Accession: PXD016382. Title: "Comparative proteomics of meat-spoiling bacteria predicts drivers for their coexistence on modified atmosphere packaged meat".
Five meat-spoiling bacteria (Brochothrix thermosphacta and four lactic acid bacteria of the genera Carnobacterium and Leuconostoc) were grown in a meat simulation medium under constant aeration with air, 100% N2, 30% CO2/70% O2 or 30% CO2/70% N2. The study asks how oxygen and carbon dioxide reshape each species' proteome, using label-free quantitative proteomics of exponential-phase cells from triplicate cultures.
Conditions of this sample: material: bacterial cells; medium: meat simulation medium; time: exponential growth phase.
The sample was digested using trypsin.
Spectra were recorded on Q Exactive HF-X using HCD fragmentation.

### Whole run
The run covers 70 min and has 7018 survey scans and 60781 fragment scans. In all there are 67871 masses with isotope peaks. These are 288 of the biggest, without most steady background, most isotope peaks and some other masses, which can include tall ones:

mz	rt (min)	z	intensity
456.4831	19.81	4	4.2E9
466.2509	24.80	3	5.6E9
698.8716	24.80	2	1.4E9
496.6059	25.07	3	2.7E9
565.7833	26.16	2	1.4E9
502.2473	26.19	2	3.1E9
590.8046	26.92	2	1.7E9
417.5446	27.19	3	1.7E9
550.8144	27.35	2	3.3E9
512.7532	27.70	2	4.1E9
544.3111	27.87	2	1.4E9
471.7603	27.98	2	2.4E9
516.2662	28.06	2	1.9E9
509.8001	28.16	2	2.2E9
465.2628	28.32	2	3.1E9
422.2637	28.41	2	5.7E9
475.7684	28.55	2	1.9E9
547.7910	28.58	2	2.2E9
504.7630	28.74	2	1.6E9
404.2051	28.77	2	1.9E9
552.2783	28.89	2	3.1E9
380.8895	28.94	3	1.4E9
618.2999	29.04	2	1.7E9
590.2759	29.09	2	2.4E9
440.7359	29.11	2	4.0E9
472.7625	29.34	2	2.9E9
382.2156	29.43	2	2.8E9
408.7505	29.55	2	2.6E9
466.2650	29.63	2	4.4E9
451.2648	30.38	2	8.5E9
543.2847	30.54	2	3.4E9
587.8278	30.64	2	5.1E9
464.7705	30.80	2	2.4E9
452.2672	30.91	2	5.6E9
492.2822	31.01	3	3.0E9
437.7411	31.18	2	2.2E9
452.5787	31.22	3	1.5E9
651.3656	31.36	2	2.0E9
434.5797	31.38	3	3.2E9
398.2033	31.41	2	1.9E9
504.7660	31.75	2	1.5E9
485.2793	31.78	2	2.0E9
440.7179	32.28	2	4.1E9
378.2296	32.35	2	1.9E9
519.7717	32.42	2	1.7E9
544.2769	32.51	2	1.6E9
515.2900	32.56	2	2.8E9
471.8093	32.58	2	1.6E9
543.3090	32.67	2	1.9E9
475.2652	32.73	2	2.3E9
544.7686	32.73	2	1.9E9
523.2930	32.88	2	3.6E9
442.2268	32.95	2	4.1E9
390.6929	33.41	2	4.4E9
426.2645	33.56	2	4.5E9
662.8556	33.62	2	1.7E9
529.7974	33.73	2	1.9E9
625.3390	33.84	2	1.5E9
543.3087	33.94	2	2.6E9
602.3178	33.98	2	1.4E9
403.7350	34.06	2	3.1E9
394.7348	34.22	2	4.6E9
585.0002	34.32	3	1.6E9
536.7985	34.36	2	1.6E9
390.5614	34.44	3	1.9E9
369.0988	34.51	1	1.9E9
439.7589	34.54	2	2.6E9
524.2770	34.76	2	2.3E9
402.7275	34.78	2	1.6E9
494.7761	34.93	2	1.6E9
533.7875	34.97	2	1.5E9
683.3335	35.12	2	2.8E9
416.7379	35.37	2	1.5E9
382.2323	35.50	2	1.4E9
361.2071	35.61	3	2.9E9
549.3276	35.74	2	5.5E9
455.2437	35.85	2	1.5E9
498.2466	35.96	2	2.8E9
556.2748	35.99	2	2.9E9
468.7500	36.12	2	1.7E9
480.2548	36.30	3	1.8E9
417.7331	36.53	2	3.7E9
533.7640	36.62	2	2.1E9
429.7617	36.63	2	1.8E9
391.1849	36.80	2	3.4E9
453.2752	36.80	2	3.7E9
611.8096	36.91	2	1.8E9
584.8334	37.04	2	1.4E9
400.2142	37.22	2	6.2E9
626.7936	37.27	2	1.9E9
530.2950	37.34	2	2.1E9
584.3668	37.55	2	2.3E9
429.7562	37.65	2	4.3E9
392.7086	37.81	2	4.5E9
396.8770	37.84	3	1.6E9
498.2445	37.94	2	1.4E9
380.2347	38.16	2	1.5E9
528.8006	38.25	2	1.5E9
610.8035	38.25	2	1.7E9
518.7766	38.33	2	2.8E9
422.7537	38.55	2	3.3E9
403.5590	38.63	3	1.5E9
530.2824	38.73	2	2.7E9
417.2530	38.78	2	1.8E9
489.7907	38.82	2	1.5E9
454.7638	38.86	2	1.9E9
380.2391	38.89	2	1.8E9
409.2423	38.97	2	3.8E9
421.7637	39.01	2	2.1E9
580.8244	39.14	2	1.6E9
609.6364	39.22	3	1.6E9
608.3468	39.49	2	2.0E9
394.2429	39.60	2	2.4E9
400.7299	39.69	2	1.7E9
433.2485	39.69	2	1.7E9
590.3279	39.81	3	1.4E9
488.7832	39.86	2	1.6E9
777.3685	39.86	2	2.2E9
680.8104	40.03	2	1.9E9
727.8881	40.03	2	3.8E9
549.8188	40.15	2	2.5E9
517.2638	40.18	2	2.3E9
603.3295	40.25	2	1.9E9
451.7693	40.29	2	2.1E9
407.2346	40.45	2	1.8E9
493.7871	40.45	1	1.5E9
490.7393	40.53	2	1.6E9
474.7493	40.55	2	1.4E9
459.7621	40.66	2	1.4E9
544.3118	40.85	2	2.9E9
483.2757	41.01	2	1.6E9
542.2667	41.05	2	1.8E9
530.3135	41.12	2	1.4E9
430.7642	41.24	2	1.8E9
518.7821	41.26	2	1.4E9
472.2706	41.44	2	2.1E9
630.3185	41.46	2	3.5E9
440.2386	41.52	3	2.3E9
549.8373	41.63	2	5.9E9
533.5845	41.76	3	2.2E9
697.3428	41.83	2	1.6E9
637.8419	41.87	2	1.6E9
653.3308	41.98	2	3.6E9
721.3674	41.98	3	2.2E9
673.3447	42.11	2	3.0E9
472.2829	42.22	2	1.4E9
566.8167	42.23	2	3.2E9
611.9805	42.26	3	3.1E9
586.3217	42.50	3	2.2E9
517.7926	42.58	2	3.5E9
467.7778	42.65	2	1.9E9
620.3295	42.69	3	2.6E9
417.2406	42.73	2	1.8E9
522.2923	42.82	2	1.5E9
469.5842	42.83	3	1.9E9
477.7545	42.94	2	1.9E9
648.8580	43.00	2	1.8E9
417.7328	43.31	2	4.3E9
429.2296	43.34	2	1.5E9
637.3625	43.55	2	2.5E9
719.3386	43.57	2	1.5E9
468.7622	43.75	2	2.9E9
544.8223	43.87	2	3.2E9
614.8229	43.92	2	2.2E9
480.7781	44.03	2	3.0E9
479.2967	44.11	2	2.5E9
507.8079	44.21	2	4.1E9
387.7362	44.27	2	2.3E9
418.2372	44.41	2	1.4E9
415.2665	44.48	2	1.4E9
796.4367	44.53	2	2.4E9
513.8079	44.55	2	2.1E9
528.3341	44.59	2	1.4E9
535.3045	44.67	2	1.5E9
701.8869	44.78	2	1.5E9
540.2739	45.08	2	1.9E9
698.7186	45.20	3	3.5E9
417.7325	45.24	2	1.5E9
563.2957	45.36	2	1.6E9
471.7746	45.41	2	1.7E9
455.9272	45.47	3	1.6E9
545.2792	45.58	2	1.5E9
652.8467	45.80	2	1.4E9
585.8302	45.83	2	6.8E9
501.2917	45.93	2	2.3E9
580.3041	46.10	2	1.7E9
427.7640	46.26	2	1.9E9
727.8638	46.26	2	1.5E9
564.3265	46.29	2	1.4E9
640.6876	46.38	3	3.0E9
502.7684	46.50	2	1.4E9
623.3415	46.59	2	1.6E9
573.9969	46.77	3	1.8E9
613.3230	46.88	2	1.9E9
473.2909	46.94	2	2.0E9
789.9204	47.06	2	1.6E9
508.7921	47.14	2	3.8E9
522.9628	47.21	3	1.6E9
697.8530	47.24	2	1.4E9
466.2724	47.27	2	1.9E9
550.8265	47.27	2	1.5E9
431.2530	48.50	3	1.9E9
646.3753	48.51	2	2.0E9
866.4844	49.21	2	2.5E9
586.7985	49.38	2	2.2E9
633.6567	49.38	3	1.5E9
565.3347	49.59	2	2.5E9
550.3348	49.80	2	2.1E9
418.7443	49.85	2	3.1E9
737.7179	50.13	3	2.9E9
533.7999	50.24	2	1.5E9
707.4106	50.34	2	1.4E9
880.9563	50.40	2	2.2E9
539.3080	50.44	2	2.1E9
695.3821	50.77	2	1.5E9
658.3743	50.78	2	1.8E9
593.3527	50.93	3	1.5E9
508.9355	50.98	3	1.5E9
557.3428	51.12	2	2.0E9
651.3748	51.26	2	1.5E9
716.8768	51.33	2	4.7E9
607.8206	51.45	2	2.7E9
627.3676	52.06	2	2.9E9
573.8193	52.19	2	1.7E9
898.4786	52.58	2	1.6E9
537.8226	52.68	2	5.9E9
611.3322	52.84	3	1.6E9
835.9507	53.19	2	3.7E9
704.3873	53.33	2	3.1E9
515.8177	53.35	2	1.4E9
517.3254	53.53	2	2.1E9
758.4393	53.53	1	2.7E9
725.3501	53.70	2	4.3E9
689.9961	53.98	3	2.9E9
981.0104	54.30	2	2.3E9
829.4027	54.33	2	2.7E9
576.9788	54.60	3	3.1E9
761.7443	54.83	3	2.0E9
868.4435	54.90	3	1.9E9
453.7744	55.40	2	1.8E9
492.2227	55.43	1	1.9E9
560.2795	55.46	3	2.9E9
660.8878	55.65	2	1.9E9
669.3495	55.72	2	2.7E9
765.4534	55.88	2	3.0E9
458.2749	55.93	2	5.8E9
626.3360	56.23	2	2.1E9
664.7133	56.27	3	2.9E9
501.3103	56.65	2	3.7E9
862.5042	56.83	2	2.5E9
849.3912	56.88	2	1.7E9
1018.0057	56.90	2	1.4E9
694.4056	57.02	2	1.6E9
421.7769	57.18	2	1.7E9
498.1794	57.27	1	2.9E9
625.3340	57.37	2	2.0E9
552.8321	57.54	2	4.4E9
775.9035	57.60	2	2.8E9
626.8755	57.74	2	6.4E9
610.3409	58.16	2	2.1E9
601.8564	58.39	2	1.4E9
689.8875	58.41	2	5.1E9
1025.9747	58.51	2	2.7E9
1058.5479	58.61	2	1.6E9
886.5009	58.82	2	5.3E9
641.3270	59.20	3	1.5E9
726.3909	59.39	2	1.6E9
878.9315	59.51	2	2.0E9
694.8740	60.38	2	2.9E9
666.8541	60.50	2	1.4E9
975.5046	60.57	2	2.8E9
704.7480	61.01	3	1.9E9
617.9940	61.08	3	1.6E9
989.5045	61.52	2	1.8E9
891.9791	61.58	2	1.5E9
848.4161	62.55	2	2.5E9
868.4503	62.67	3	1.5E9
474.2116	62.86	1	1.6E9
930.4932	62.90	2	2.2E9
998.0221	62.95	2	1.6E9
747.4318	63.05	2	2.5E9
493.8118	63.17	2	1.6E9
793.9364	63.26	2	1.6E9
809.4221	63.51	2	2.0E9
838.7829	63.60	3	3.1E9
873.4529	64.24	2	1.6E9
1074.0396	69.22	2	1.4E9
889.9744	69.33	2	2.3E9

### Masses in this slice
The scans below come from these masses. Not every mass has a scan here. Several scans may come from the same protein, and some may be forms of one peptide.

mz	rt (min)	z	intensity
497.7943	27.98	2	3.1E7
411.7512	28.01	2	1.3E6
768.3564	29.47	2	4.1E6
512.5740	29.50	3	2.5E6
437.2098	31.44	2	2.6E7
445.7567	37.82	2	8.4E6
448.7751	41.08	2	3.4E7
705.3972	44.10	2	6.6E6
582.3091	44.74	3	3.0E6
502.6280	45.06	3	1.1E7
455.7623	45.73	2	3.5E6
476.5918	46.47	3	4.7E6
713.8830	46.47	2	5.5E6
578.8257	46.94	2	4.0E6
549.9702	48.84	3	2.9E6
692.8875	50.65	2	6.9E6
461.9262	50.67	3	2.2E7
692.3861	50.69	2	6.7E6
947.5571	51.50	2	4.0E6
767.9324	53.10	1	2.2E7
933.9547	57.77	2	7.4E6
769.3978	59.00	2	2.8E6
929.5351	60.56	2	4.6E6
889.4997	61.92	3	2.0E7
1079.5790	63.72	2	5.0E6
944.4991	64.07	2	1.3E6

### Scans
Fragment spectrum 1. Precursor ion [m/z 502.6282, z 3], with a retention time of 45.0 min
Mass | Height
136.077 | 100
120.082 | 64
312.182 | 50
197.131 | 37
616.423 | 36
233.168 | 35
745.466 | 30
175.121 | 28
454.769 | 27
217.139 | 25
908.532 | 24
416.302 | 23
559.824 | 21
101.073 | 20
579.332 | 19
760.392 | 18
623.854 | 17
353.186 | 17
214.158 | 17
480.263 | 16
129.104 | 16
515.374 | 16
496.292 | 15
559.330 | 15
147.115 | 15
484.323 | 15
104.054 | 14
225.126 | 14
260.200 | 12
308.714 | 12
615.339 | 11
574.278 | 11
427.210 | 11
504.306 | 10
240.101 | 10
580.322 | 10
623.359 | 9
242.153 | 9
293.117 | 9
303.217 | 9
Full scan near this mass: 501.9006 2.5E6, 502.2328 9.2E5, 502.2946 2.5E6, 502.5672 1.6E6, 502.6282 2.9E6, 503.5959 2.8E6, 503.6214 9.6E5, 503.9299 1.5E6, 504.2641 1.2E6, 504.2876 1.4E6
Identified fragments:
m/z 175.12: y_1 +R
m/z 303.22: y_2 +K
m/z 416.30: y_3 +L
m/z 515.37: y_4 +V
m/z 616.42: y_5 +T
m/z 308.71: y_5^2
m/z 745.47: y_6 +E
m/z 908.53: y_7 +Y
m/z 454.77: y_7^2
m/z 504.31: y_8^2 +V
m/z 242.15: b_2 +QL
m/z 559.33: y_9-H2O^2
m/z 559.82: y_9-NH3^2
m/z 623.36: y_10-H2O^2
m/z 623.85: y_10-NH3^2
m/z 225.13: b_2-NH3
m/z 353.19: b_3-NH3
m/z 480.26: b_4-H2O
m/z 579.33: b_5-H2O
m/z 580.32: b_5-NH3
m/z 101.07: a_1
m/z 214.16: a_2
m/z 496.29: precursor-H2O^3
m/z 293.12: internal YE
m/z 136.08: Imm-Y
Shortlist: {"QLQQVYETVLKR at M+1": "90%"}
From: Glycosyltransferase (KII88_01750, A0AB35FXA1)

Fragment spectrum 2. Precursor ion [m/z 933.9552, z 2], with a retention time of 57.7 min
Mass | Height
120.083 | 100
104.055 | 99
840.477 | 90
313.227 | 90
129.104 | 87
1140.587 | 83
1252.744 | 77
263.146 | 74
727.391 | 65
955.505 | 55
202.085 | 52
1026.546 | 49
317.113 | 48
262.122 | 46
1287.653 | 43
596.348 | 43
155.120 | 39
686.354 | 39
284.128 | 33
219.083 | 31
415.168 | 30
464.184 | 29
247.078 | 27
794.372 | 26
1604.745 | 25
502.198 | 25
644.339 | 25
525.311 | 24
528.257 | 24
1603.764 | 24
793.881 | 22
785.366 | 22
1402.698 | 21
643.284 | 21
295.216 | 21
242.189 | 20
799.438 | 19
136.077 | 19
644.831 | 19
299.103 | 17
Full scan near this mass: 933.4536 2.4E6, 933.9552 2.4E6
Identified fragments:
m/z 263.15: y_2 +ML
m/z 242.19: b_2 +KL
m/z 313.23: b_3 +A
m/z 525.31: b_5 +PD
m/z 596.35: b_6 +A
m/z 727.39: b_7 +M
m/z 840.48: b_8 +I
m/z 955.51: b_9 +D
m/z 1026.55: b_10 +A
m/z 1140.59: b_11 +N
m/z 1287.65: b_12 +F
m/z 644.34: b_12^2
m/z 1603.76: b_15 +NSD
m/z 295.22: b_3-H2O
m/z 202.09: internal NS
m/z 219.08: internal DM-CO
m/z 247.08: internal DM
m/z 262.12: internal NF
m/z 284.13: internal APD
m/z 299.10: internal NSD-H2O
m/z 317.11: internal NSD
m/z 415.17: internal PDAM
m/z 464.18: internal FNSD
m/z 528.26: internal PDAMI
m/z 643.28: internal PDAMID
m/z 104.06: Imm-M
m/z 120.08: Imm-F
Shortlist: {"KLAPDAMIDANFNSDML at M+1": "95%"}
From: Flavodoxin (KII88_09075, A0AB35G120)

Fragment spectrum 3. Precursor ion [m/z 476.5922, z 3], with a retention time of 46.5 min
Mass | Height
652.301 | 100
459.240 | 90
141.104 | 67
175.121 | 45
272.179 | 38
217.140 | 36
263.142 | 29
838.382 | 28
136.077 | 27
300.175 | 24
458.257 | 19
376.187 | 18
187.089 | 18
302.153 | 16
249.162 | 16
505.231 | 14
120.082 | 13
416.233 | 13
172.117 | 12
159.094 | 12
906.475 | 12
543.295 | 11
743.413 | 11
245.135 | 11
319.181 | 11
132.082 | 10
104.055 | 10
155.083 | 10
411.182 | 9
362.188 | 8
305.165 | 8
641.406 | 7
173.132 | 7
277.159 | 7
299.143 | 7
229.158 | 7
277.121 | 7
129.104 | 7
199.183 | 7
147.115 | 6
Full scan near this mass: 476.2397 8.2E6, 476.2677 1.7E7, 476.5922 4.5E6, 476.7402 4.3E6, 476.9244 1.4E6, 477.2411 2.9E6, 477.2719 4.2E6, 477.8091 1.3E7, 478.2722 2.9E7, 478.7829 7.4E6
Identified fragments:
m/z 147.12: y_1 +K
m/z 543.30: y_5
m/z 743.41: y_7 +SL
m/z 906.48: y_8 +Y
m/z 245.14: b_2 +MI
m/z 129.10: y_1-H2O
m/z 217.14: a_2
m/z 104.06: Imm-M
m/z 136.08: Imm-Y
Shortlist: {"MIIYYSLTGHTK at M+1": "80%", "something unlisted": "20%"}
From: Flavodoxin (KII88_09075, A0AB35G120), if the peptide is right

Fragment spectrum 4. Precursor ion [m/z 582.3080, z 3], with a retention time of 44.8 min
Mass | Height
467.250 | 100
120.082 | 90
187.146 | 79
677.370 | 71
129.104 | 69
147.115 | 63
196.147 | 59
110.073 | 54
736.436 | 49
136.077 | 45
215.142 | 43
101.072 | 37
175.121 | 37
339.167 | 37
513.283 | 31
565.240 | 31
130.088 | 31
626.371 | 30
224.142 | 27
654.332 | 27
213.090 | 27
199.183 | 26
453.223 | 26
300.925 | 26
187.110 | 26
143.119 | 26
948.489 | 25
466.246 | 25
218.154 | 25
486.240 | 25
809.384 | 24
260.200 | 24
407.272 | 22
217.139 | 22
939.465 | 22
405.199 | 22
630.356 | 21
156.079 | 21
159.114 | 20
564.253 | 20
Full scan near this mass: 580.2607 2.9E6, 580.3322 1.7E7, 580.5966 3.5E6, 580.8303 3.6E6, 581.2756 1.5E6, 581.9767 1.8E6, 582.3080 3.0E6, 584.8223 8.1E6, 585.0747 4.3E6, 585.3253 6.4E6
Identified fragments:
m/z 147.12: y_1 +K
m/z 260.20: y_2 +L
m/z 407.27: y_3 +F
m/z 736.44: y_6 +SEI
m/z 654.33: y_11^2
m/z 187.11: b_2 +VS
m/z 809.38: b_7
m/z 405.20: b_7^2
m/z 129.10: y_1-H2O
m/z 130.09: y_1-NH3
m/z 339.17: b_6-NH3^2
m/z 159.11: a_2
m/z 466.25: internal SLHQ
m/z 101.07: Imm-Q
m/z 110.07: Imm-H
m/z 120.08: Imm-F
Shortlist: {"VSLHQEDAQSEIFLK at M+1": "95%"}
From: Segregation and condensation protein A (scpA, A0AB35G1D2)

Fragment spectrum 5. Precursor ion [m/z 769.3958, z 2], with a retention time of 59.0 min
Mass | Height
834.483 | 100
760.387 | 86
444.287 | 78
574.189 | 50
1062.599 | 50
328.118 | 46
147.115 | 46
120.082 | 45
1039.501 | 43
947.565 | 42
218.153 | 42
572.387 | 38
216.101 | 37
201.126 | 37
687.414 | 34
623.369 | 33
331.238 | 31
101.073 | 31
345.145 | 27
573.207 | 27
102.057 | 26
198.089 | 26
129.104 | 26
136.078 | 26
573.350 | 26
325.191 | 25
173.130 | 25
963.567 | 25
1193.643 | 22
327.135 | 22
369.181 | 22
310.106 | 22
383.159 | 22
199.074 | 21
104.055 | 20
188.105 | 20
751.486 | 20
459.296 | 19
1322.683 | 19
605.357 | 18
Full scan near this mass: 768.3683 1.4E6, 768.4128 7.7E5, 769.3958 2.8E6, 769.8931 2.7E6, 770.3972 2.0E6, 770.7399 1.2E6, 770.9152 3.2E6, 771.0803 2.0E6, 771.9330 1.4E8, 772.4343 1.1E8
Identified fragments:
m/z 147.12: y_1 +K
m/z 218.15: y_2 +A
m/z 331.24: y_3 +I
m/z 459.30: y_4 +Q
m/z 572.39: y_5 +L
m/z 687.41: y_6 +D
m/z 834.48: y_7 +F
m/z 947.57: y_8 +I
m/z 1062.60: y_9 +D
m/z 1193.64: y_10 +M
m/z 1322.68: y_11 +E
m/z 216.10: b_2 +QS
m/z 345.15: b_3 +E
m/z 129.10: y_1-H2O
m/z 201.13: y_2-NH3
m/z 198.09: b_2-H2O
m/z 199.07: b_2-NH3
m/z 327.14: b_3-H2O
m/z 328.12: b_3-NH3
m/z 573.21: b_5-H2O
m/z 574.19: b_5-NH3
m/z 101.07: a_1
m/z 188.11: a_2
m/z 760.39: precursor-H2O^2
m/z 102.06: Imm-E
m/z 104.06: Imm-M
m/z 120.08: Imm-F
Shortlist: {"QSEMDIFDLQIAK": "99%"}
From: Segregation and condensation protein A (scpA, A0AB35G1D2)

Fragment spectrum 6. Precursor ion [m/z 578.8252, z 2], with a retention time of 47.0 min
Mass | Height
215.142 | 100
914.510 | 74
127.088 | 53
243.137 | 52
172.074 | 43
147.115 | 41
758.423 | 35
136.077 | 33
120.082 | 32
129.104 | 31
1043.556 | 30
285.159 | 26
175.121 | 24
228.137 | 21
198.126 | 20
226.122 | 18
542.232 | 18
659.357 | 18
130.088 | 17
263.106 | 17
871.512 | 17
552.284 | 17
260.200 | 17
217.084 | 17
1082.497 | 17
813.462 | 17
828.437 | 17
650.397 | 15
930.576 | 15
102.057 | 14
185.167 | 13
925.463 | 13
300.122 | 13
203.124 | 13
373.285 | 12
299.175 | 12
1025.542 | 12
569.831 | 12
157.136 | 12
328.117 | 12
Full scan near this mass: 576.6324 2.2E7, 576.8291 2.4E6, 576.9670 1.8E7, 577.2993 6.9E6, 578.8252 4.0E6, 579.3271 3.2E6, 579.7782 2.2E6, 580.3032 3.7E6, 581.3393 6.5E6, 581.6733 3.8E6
Identified fragments:
m/z 147.12: y_1 +K
m/z 260.20: y_2 +L
m/z 373.29: y_3 +I
m/z 650.40: y_5 +NY
m/z 813.46: y_6 +Y
m/z 914.51: y_7 +T
m/z 1043.56: y_8 +E
m/z 243.14: b_2 +IE
m/z 129.10: y_1-H2O
m/z 130.09: y_1-NH3
m/z 1025.54: y_8-H2O
m/z 215.14: a_2
m/z 542.23: internal TYNY
m/z 102.06: Imm-E
m/z 136.08: Imm-Y
Shortlist: {"IETYNYILK": "99%"}
From: Multidrug resistance ABC transporter ATP-binding and permease protein (KII88_03685, A0AB35FY69)

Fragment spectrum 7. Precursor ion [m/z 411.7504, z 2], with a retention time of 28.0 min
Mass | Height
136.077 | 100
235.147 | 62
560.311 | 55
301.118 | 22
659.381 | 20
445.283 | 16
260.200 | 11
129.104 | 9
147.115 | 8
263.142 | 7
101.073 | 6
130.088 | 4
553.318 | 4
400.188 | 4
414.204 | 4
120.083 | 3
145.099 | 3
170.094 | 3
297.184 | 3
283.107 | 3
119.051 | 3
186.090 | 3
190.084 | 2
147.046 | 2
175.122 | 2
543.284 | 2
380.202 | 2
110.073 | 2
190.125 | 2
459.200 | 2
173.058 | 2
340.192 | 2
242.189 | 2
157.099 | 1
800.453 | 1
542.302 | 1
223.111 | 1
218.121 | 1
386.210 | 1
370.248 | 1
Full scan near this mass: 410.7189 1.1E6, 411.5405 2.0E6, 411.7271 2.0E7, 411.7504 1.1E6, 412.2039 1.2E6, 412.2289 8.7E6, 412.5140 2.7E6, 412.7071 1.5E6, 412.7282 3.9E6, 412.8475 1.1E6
Identified fragments:
m/z 147.12: y_1 +K
m/z 553.32: y_5
m/z 157.10: b_2 +GV
m/z 130.09: y_1-NH3
m/z 129.10: a_2
m/z 242.19: a_3
m/z 110.07: Imm-H
Shortlist: {"GVIPTAHK": "90%"}
From: Flavodoxin (KII88_09075, A0AB35G120)

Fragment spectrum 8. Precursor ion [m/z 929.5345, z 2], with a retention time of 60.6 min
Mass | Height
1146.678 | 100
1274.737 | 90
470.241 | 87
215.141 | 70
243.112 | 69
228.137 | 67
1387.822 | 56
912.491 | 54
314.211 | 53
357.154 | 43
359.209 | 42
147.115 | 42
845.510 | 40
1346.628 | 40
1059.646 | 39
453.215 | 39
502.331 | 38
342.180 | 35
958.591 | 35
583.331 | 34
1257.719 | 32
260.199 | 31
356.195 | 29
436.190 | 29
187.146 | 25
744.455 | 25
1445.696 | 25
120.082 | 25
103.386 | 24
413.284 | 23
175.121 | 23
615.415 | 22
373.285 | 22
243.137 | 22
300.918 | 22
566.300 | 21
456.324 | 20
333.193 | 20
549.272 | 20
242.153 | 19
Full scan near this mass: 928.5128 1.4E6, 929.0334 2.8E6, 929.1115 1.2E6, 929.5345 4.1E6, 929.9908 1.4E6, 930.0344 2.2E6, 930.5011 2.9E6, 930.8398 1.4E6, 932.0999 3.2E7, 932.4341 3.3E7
Identified fragments:
m/z 147.12: y_1 +K
m/z 260.20: y_2 +I
m/z 373.29: y_3 +L
m/z 502.33: y_4 +E
m/z 615.42: y_5 +I
m/z 744.46: y_6 +E
m/z 845.51: y_7 +T
m/z 958.59: y_8 +L
m/z 1059.65: y_9 +T
m/z 1146.68: y_10 +S
m/z 1274.74: y_11 +Q
m/z 1387.82: y_12 +L
m/z 228.14: b_2 +IN
m/z 342.18: b_3 +N
m/z 470.24: b_4 +Q
m/z 583.33: b_5 +L
m/z 1257.72: y_11-NH3
m/z 453.22: b_4-NH3
m/z 566.30: b_5-NH3
m/z 187.15: internal TL-CO
m/z 215.14: internal TL
m/z 242.15: internal QL
m/z 243.11: internal NQ
m/z 243.14: internal EI
m/z 356.20: internal NQL
m/z 357.15: internal NNQ
Shortlist: {"INNQLQSTLTEIELIK at M+1": "99%"}
From: Multidrug resistance ABC transporter ATP-binding and permease protein (KII88_03685, A0AB35FY69)

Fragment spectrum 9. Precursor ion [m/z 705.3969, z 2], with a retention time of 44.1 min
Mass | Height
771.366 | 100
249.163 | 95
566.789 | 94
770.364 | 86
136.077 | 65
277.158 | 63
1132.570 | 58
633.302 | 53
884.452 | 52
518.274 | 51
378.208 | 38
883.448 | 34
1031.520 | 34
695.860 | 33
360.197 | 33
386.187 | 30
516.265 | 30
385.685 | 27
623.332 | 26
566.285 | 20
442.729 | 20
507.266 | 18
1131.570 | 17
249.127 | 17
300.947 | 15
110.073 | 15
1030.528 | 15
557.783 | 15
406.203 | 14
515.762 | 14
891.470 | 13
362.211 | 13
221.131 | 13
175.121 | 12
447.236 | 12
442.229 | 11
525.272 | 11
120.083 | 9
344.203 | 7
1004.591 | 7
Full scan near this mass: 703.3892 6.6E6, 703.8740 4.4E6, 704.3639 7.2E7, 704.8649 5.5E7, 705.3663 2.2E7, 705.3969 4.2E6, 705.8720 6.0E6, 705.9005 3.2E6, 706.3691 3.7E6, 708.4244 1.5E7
Identified fragments:
m/z 1004.59: y_8
m/z 277.16: b_2 +LY
m/z 406.20: b_3 +E
m/z 623.33: b_10-H2O^2
m/z 249.16: a_2
m/z 378.21: a_3
m/z 136.08: Imm-Y
Shortlist: {"LYEIQLDKPYK": "60%", "something unlisted": "40%"}
From: Flavodoxin (KII88_09075, A0AB35G120), if the peptide is right

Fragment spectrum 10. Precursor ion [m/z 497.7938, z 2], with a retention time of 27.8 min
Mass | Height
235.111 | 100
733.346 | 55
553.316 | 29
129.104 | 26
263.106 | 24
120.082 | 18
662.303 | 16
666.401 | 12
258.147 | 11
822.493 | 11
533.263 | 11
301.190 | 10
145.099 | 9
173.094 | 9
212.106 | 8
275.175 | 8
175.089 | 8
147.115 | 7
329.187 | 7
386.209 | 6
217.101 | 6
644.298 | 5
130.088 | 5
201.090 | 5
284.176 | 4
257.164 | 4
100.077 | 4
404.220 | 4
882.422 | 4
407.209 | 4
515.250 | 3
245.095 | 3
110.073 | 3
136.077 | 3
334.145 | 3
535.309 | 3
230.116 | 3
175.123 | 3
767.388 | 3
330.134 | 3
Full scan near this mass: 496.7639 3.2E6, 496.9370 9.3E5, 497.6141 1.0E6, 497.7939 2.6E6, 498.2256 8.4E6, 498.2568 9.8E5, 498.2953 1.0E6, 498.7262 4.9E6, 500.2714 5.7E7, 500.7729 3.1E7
Compared with scan 7, this peptide measures about 172.09 Da heavier. Recurring here: scan 7's y_1 and y_5. Moved by the same mass: that scan's b_2 to 329.19 (b_4 here).
Identified fragments:
m/z 147.12: y_1 +K
m/z 284.18: y_2 +H
m/z 553.32: y_5 +PTA
m/z 666.40: y_6 +I
m/z 822.49: y_8 +GV
m/z 173.09: b_2 +AT
m/z 230.12: b_3 +G
m/z 329.19: b_4 +V
m/z 129.10: y_1-H2O
m/z 130.09: y_1-NH3
m/z 535.31: y_5-H2O
m/z 212.11: b_3-H2O
m/z 145.10: a_2
m/z 301.19: a_4
m/z 258.15: internal TGV
m/z 407.21: internal PTAH
m/z 110.07: Imm-H
Shortlist: {"ATGVIPTAHK": "99%"}
From: Flavodoxin (KII88_09075, A0AB35G120)

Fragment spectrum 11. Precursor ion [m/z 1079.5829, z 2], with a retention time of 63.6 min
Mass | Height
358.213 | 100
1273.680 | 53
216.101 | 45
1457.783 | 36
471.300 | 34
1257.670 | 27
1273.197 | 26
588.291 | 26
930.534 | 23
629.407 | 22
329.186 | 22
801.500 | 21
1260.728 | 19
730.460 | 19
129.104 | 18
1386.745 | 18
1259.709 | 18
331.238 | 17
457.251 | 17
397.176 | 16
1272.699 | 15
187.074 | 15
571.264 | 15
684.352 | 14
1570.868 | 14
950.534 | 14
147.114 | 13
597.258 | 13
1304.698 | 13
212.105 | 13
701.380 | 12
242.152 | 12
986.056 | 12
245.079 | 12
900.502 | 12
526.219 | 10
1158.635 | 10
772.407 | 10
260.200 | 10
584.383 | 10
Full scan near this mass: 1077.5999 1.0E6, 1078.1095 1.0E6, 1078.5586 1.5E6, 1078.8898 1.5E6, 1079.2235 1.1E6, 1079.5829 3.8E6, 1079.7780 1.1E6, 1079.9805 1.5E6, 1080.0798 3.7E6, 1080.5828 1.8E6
Identified fragments:
m/z 147.11: y_1 +K
m/z 358.21: y_3 +PN
m/z 471.30: y_4 +L
m/z 584.38: y_5 +L
m/z 1158.64: y_10
m/z 1386.75: y_12 +LD
m/z 1457.78: y_13 +A
m/z 1570.87: y_14 +I
m/z 216.10: b_2 +TN
m/z 329.19: b_3 +I
m/z 588.29: b_5 +QM
m/z 701.38: b_6 +I
m/z 772.41: b_7 +A
m/z 129.10: y_1-H2O
m/z 571.26: b_5-NH3
m/z 684.35: b_6-NH3
m/z 212.11: internal PN
m/z 242.15: internal IQ
Shortlist: {"TNIQMIALDMDNTLLLPNK": "99%"}
From: HAD family phosphatase (KII88_00405, A0AB35FWC4)

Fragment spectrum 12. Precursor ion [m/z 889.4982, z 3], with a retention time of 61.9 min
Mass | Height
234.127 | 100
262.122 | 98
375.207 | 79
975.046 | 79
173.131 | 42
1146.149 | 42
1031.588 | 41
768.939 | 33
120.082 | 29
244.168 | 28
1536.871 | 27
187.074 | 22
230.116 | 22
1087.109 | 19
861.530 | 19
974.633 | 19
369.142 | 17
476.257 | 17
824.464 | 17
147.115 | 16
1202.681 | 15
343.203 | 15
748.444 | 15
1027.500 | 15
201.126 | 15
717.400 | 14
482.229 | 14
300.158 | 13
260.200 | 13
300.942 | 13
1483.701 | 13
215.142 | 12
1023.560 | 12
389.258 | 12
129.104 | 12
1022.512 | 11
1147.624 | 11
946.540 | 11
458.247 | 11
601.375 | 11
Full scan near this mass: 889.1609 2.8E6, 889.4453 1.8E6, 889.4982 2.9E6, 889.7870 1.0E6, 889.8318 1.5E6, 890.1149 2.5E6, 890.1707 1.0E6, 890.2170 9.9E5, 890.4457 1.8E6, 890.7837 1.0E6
Identified fragments:
m/z 147.12: y_1 +K
m/z 260.20: y_2 +I
m/z 244.17: y_5^2 +GGL
m/z 601.38: y_6 +N
m/z 748.44: y_7 +F
m/z 861.53: y_8 +L
m/z 1536.87: y_14
m/z 768.94: y_14^2
m/z 946.54: y_17^2 +LNQ
m/z 975.05: y_18^2 +G
m/z 1031.59: y_19^2 +L
m/z 1146.15: y_21^2 +TQ
m/z 1202.68: y_22^2 +I
m/z 262.12: b_2 +NF
m/z 375.21: b_3 +I
m/z 476.26: b_4 +T
m/z 717.40: b_6 +QL
m/z 129.10: y_1-H2O
m/z 824.46: y_15-NH3^2
m/z 1087.11: y_20-NH3^2
m/z 458.25: b_4-H2O
m/z 234.13: a_2
m/z 215.14: internal IT
m/z 230.12: internal TQ
m/z 343.20: internal ITQ
m/z 120.08: Imm-F
Shortlist: {"NFITQLGLNQPNDHVILFNGGLIK at M+1": "99%"}
From: HAD family phosphatase (KII88_00405, A0AB35FWC4)

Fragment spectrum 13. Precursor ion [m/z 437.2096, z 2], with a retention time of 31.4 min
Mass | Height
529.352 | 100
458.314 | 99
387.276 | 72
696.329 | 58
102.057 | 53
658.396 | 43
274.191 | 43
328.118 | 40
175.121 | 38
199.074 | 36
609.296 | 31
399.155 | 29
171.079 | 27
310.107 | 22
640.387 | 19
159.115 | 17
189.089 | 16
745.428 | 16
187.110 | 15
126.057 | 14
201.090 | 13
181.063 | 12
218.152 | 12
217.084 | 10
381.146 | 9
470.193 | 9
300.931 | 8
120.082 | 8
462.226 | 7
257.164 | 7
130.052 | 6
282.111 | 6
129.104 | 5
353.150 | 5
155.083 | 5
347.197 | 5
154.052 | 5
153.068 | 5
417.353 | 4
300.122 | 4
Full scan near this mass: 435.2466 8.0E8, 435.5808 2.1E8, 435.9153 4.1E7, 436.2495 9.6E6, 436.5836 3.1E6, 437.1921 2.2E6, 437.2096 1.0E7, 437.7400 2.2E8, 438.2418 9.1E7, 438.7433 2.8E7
Identified fragments: -
Shortlist: none found

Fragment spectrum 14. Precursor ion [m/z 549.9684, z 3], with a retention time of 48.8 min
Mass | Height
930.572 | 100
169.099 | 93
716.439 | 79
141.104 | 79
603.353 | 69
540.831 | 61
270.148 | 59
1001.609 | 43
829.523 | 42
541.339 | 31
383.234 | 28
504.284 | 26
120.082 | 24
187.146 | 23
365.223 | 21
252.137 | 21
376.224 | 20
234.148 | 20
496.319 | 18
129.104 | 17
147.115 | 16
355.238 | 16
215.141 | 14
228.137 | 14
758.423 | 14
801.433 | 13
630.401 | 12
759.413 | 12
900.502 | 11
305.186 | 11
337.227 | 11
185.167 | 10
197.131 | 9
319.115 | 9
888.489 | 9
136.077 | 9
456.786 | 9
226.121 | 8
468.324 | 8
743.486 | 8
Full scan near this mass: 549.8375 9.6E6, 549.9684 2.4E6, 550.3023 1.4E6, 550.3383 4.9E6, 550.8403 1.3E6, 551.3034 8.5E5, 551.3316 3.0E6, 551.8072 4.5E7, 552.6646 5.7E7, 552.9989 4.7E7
Identified fragments:
m/z 147.12: y_1 +K
m/z 801.43: y_6
m/z 900.50: y_7 +V
m/z 215.14: b_2 +IT
m/z 129.10: y_1-H2O
m/z 197.13: b_2-H2O
m/z 187.15: a_2
m/z 120.08: Imm-F
m/z 136.08: Imm-Y
Shortlist: {"ITEQYLVFIHEQK": "90%"}
From: Segregation and condensation protein A (scpA, A0AB35G1D2)

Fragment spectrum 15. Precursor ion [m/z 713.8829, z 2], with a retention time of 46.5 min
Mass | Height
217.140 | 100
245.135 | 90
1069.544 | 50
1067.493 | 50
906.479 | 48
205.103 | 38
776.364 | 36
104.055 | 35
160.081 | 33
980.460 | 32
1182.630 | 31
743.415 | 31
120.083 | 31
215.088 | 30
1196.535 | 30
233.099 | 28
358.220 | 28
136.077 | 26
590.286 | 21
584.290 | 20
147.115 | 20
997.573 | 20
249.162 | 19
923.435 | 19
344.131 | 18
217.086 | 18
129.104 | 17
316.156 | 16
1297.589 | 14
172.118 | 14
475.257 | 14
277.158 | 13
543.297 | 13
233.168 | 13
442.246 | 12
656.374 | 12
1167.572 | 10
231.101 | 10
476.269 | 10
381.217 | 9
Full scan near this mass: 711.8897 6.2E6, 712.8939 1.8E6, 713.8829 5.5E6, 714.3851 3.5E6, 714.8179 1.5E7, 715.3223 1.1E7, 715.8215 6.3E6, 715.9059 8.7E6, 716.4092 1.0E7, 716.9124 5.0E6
Identified fragments:
m/z 147.12: y_1 +K
m/z 442.25: y_4 +GHT
m/z 543.30: y_5 +T
m/z 656.37: y_6 +L
m/z 743.42: y_7 +S
m/z 906.48: y_8 +Y
m/z 1069.54: y_9 +Y
m/z 1182.63: y_10 +I
m/z 245.14: b_2 +MI
m/z 358.22: b_3 +I
m/z 129.10: y_1-H2O
m/z 217.14: a_2
m/z 249.16: internal IY-CO
m/z 277.16: internal IY
m/z 104.06: Imm-M
m/z 136.08: Imm-Y
Shortlist: {"MIIYYSLTGHTK": "99%"}
From: Flavodoxin (KII88_09075, A0AB35G120)
Further peaks fit a co-eluting peptide: MTESGFWDDNVK/2 at m/z 714.82, with b_2 233.10, y_4 475.26, y_5 590.29, y_6 776.36, y_7 923.44, y_8 980.46, y_9 1067.49, y_10 1196.54, y_11 1297.59

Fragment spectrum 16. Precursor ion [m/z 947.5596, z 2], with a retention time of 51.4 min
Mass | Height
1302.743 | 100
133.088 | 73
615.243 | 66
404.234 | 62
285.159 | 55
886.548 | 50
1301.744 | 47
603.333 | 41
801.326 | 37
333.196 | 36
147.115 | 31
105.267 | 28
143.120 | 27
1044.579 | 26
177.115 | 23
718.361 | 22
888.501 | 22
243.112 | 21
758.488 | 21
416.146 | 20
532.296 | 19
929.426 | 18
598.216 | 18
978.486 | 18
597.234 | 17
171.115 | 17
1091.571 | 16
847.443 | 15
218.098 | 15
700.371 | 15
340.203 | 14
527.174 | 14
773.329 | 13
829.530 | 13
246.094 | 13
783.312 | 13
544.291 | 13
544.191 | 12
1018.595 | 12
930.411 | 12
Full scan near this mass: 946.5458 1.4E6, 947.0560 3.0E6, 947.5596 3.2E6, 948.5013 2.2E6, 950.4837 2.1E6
Identified fragments: -
Shortlist: no reliable match

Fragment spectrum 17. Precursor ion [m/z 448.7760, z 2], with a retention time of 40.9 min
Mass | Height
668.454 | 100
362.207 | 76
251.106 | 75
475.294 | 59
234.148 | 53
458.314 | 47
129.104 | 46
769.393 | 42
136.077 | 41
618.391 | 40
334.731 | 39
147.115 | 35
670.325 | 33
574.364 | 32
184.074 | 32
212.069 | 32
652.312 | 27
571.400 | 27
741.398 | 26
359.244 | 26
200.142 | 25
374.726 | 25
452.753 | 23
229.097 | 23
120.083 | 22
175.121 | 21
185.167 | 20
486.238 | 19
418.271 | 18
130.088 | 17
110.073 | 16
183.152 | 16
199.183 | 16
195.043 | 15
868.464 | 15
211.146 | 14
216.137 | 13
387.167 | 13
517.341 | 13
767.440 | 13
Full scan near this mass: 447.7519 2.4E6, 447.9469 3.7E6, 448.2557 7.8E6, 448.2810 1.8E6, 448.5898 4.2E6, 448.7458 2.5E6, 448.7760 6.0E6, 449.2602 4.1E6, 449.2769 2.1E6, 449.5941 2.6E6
Identified fragments:
m/z 175.12: y_1 +R
m/z 359.24: y_3 +LA
m/z 458.31: y_4 +V
m/z 571.40: y_5 +L
m/z 668.45: y_6 +P
m/z 334.73: y_6^2
m/z 229.10: b_2 +NN
m/z 212.07: b_2-NH3
Shortlist: {"NNPLVLAR": "99%"}
From: Flavodoxin (KII88_09075, A0AB35G120)

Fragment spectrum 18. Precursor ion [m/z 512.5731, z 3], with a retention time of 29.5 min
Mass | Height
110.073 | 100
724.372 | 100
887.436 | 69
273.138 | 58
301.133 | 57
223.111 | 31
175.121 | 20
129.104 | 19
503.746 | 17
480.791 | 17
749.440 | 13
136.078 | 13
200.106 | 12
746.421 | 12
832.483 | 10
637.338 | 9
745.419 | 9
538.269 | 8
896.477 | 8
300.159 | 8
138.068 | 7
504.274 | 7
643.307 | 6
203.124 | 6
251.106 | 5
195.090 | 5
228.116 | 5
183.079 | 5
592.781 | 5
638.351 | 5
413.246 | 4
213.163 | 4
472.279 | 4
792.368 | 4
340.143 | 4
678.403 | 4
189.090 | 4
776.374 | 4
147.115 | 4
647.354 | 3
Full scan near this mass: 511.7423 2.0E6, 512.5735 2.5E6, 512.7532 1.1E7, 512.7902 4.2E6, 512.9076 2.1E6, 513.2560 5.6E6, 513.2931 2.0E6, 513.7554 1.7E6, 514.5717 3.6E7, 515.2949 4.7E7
Identified fragments:
m/z 147.12: y_1 +K
m/z 592.78: y_10^2
m/z 643.31: y_11^2 +T
m/z 251.11: b_2 +SY
m/z 129.10: y_1-H2O
m/z 223.11: a_2
m/z 136.08: Imm-Y
Shortlist: {"SYTSENSETDKFK": "90%"}
From: Multidrug resistance ABC transporter ATP-binding and permease protein (KII88_03685, A0AB35FY69)
Further peaks fit a co-eluting peptide: HYSVYAER/2 at m/z 512.75, with y_1 175.12, b_2 301.13, y_4 538.27, y_5 637.34, y_6 724.37, y_7 887.44

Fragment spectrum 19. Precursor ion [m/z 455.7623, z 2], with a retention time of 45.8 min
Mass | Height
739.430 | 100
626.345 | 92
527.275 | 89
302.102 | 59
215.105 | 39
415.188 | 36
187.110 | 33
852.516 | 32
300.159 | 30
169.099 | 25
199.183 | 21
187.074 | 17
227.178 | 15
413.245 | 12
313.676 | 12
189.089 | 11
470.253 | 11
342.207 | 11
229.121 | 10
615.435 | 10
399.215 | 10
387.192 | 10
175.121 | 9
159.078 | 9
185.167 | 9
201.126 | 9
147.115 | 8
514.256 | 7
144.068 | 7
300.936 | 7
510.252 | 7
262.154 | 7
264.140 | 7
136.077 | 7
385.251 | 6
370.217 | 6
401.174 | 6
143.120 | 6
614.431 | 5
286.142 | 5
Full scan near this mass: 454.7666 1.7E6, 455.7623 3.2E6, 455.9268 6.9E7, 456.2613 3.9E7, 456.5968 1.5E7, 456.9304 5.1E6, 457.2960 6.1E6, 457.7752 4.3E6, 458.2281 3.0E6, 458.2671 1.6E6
Identified fragments: -
Shortlist: unknown

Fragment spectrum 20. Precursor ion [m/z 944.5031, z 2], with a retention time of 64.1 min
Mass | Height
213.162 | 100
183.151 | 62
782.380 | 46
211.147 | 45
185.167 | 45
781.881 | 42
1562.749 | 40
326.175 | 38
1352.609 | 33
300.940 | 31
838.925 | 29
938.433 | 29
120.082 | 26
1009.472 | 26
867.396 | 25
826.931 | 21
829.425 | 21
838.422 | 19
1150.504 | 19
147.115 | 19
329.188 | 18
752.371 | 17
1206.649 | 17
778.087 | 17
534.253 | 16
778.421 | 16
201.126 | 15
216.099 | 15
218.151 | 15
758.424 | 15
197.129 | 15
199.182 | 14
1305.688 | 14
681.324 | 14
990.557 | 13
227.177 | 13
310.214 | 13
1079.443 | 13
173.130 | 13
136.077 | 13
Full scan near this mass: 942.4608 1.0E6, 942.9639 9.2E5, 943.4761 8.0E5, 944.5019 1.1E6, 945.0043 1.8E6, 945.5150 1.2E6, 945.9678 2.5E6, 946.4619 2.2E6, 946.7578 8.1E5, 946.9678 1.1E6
Identified fragments: -
Shortlist: unidentified

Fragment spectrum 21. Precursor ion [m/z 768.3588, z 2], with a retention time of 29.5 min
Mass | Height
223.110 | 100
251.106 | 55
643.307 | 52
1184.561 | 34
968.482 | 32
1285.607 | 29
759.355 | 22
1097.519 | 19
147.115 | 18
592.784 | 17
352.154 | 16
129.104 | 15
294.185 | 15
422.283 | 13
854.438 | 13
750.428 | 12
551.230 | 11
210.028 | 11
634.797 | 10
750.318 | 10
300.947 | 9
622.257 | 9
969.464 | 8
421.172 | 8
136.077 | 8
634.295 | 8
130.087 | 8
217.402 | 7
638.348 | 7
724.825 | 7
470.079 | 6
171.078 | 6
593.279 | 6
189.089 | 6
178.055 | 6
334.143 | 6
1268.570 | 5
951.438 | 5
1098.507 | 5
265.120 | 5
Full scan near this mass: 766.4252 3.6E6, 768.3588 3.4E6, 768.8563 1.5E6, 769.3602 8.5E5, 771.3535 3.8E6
The same neutral mass as scan 18, in a different charge state and at about the same time. The peaks in common include scan 18's b_2, y_1, y_10^2 and y_11^2.
Identified fragments:
m/z 147.12: y_1 +K
m/z 294.19: y_2 +F
m/z 422.28: y_3 +K
m/z 854.44: y_7
m/z 968.48: y_8 +N
m/z 1097.52: y_9 +E
m/z 1184.56: y_10 +S
m/z 592.78: y_10^2
m/z 1285.61: y_11 +T
m/z 643.31: y_11^2
m/z 251.11: b_2 +SY
m/z 352.15: b_3 +T
m/z 129.10: y_1-H2O
m/z 130.09: y_1-NH3
m/z 1268.57: y_11-NH3
m/z 634.30: y_11-H2O^2
m/z 634.80: y_11-NH3^2
m/z 334.14: b_3-H2O
m/z 421.17: b_4-H2O
m/z 223.11: a_2
m/z 759.36: precursor-H2O^2
m/z 171.08: internal TS-H2O
m/z 189.09: internal TS
m/z 265.12: internal YT
m/z 136.08: Imm-Y
Shortlist: {"SYTSENSETDKFK": "99%"}
From: Multidrug resistance ABC transporter ATP-binding and permease protein (KII88_03685, A0AB35FY69)

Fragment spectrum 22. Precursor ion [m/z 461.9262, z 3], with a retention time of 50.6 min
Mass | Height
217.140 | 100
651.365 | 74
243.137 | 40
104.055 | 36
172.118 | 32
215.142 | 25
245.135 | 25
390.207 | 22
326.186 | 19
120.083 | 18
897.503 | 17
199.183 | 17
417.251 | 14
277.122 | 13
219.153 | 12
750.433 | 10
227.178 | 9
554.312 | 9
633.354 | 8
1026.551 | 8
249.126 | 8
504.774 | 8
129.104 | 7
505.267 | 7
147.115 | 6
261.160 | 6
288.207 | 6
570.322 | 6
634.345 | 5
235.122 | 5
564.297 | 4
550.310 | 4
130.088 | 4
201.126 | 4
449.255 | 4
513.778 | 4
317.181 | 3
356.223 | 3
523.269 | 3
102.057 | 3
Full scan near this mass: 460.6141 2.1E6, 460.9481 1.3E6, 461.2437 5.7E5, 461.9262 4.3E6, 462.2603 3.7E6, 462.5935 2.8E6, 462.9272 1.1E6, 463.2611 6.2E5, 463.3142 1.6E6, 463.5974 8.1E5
Identified fragments:
m/z 147.12: y_1 +K
m/z 261.16: y_2 +N
m/z 417.25: y_4 +GV
m/z 554.31: y_5 +H
m/z 651.37: y_6 +P
m/z 326.19: y_6^2
m/z 750.43: y_7 +V
m/z 897.50: y_8 +F
m/z 449.26: y_8^2
m/z 1026.55: y_9 +E
m/z 513.78: y_9^2
m/z 570.32: y_10^2 +L
m/z 245.14: b_2 +ML
m/z 129.10: y_1-H2O
m/z 130.09: y_1-NH3
m/z 504.77: y_9-H2O^2
m/z 505.27: y_9-NH3^2
m/z 217.14: a_2
m/z 199.18: internal LL-CO
m/z 215.14: internal LE-CO
m/z 227.18: internal LL
m/z 235.12: internal PH
m/z 243.14: internal LE
m/z 249.13: internal EF-CO
m/z 277.12: internal EF
m/z 356.22: internal LLE
m/z 390.21: internal LEF
m/z 102.06: Imm-E
m/z 104.06: Imm-M
m/z 120.08: Imm-F
Shortlist: {"MLLEFVPHGVNK": "99%"}
From: HAD family phosphatase (KII88_00405, A0AB35FWC4)

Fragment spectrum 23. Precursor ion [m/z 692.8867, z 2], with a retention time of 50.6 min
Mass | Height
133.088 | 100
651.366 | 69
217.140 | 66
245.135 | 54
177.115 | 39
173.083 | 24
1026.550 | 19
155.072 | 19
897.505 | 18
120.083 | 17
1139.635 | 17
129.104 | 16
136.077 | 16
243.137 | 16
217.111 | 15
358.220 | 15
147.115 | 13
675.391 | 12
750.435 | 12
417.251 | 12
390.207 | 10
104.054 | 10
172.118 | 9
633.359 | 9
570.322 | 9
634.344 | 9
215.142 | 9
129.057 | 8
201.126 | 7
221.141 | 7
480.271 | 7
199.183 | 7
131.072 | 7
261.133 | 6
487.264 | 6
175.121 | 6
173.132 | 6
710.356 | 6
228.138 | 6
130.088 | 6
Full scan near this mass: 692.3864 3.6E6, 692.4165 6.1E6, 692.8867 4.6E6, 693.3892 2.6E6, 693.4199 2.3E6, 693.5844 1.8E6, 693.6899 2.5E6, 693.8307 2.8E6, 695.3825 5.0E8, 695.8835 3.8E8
Identified fragments:
m/z 147.12: y_1 +K
m/z 417.25: y_4 +GVN
m/z 651.37: y_6 +PH
m/z 750.44: y_7 +V
m/z 897.51: y_8 +F
m/z 1026.55: y_9 +E
m/z 1139.64: y_10 +L
m/z 570.32: y_10^2
m/z 245.14: b_2 +ML
m/z 358.22: b_3 +L
m/z 487.26: b_4 +E
m/z 129.10: y_1-H2O
m/z 130.09: y_1-NH3
m/z 217.14: a_2
m/z 215.14: internal LE-CO
m/z 243.14: internal LE
m/z 390.21: internal LEF
m/z 104.05: Imm-M
m/z 120.08: Imm-F
Shortlist: {"MLLEFVPHGVNK at M+1": "99%"}
From: HAD family phosphatase (KII88_00405, A0AB35FWC4)

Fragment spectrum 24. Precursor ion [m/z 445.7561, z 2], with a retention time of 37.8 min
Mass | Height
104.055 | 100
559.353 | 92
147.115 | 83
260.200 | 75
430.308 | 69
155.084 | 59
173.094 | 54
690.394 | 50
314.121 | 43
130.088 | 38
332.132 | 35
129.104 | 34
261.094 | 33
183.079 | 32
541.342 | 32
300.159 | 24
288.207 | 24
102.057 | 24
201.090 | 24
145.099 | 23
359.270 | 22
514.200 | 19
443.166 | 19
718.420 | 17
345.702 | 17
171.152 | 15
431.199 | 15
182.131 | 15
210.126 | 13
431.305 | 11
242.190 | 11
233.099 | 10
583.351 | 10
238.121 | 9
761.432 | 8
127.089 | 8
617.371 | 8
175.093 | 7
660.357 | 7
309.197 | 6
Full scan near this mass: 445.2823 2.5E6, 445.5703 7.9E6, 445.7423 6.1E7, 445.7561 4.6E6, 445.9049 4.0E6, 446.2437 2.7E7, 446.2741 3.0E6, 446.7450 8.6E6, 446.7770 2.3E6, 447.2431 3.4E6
Identified fragments:
m/z 288.21: y_2 +LR
m/z 617.37: y_5 +TLD
m/z 718.42: y_6 +T
m/z 173.09: b_2 +TA
m/z 155.08: b_2-H2O
m/z 145.10: a_2
Shortlist: {"TATTLDLR": "90%"}
From: Serine/threonine-protein phosphatase (KII88_03870, A0AB35FZ90)

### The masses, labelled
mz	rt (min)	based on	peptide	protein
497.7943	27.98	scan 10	ATGVIPTAHK	Flavodoxin (A0AB35G120)
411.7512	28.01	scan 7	GVIPTAHK	Flavodoxin (A0AB35G120)
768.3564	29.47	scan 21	SYTSENSETDKFK	Multidrug resistance ABC transporter ATP-binding and permease protein (A0AB35FY69)
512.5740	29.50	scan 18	SYTSENSETDKFK	Multidrug resistance ABC transporter ATP-binding and permease protein (A0AB35FY69)
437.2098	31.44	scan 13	unassigned	-
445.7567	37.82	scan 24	TATTLDLR	Serine/threonine-protein phosphatase (A0AB35FZ90)
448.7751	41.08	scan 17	NNPLVLAR	Flavodoxin (A0AB35G120)
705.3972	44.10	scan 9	LYEIQLDKPYK (uncertain)	Flavodoxin (A0AB35G120), if the peptide is right
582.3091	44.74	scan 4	VSLHQEDAQSEIFLK at M+1	scpA
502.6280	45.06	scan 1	QLQQVYETVLKR at M+1	Glycosyltransferase (A0AB35FXA1)
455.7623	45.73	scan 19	unassigned	-
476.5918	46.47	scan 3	MIIYYSLTGHTK at M+1 (uncertain)	Flavodoxin (A0AB35G120), if the peptide is right
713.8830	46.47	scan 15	MIIYYSLTGHTK	Flavodoxin (A0AB35G120)
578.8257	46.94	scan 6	IETYNYILK	Multidrug resistance ABC transporter ATP-binding and permease protein (A0AB35FY69)
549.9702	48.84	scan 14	ITEQYLVFIHEQK	scpA
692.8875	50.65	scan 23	MLLEFVPHGVNK at M+1	HAD family phosphatase (A0AB35FWC4)
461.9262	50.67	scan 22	MLLEFVPHGVNK	HAD family phosphatase (A0AB35FWC4)
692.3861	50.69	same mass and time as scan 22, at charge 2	MLLEFVPHGVNK	HAD family phosphatase (A0AB35FWC4)
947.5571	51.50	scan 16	unassigned	-
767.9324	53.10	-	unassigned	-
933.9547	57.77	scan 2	KLAPDAMIDANFNSDML at M+1	Flavodoxin (A0AB35G120)
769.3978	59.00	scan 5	QSEMDIFDLQIAK	scpA
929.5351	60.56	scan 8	INNQLQSTLTEIELIK at M+1	Multidrug resistance ABC transporter ATP-binding and permease protein (A0AB35FY69)
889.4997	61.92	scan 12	NFITQLGLNQPNDHVILFNGGLIK at M+1	HAD family phosphatase (A0AB35FWC4)
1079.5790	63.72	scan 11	TNIQMIALDMDNTLLLPNK	HAD family phosphatase (A0AB35FWC4)
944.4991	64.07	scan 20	unassigned	-

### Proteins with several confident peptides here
- Scans 2, 7, 10, 15 and 17: 5 peptides of Flavodoxin (KII88_09075, A0AB35G120). These scans cover residues 1-12, 37-44, 50-59 and 116-132 of its 132 residues. Scans 3 and 9 may belong here too.
- Scans 4, 5 and 14: 3 peptides of Segregation and condensation protein A (scpA, A0AB35G1D2). These scans cover residues 31-56 and 236-250 of its 258 residues.
- Scans 6, 8, 18 and 21: 3 peptides of Multidrug resistance ABC transporter ATP-binding and permease protein (KII88_03685, A0AB35FY69). These scans cover residues 117-125 and 218-246 of its 598 residues.
- Scans 11, 12, 22 and 23: 3 peptides of HAD family phosphatase (KII88_00405, A0AB35FWC4). These scans cover residues 2-20, 53-76 and 188-199 of its 271 residues.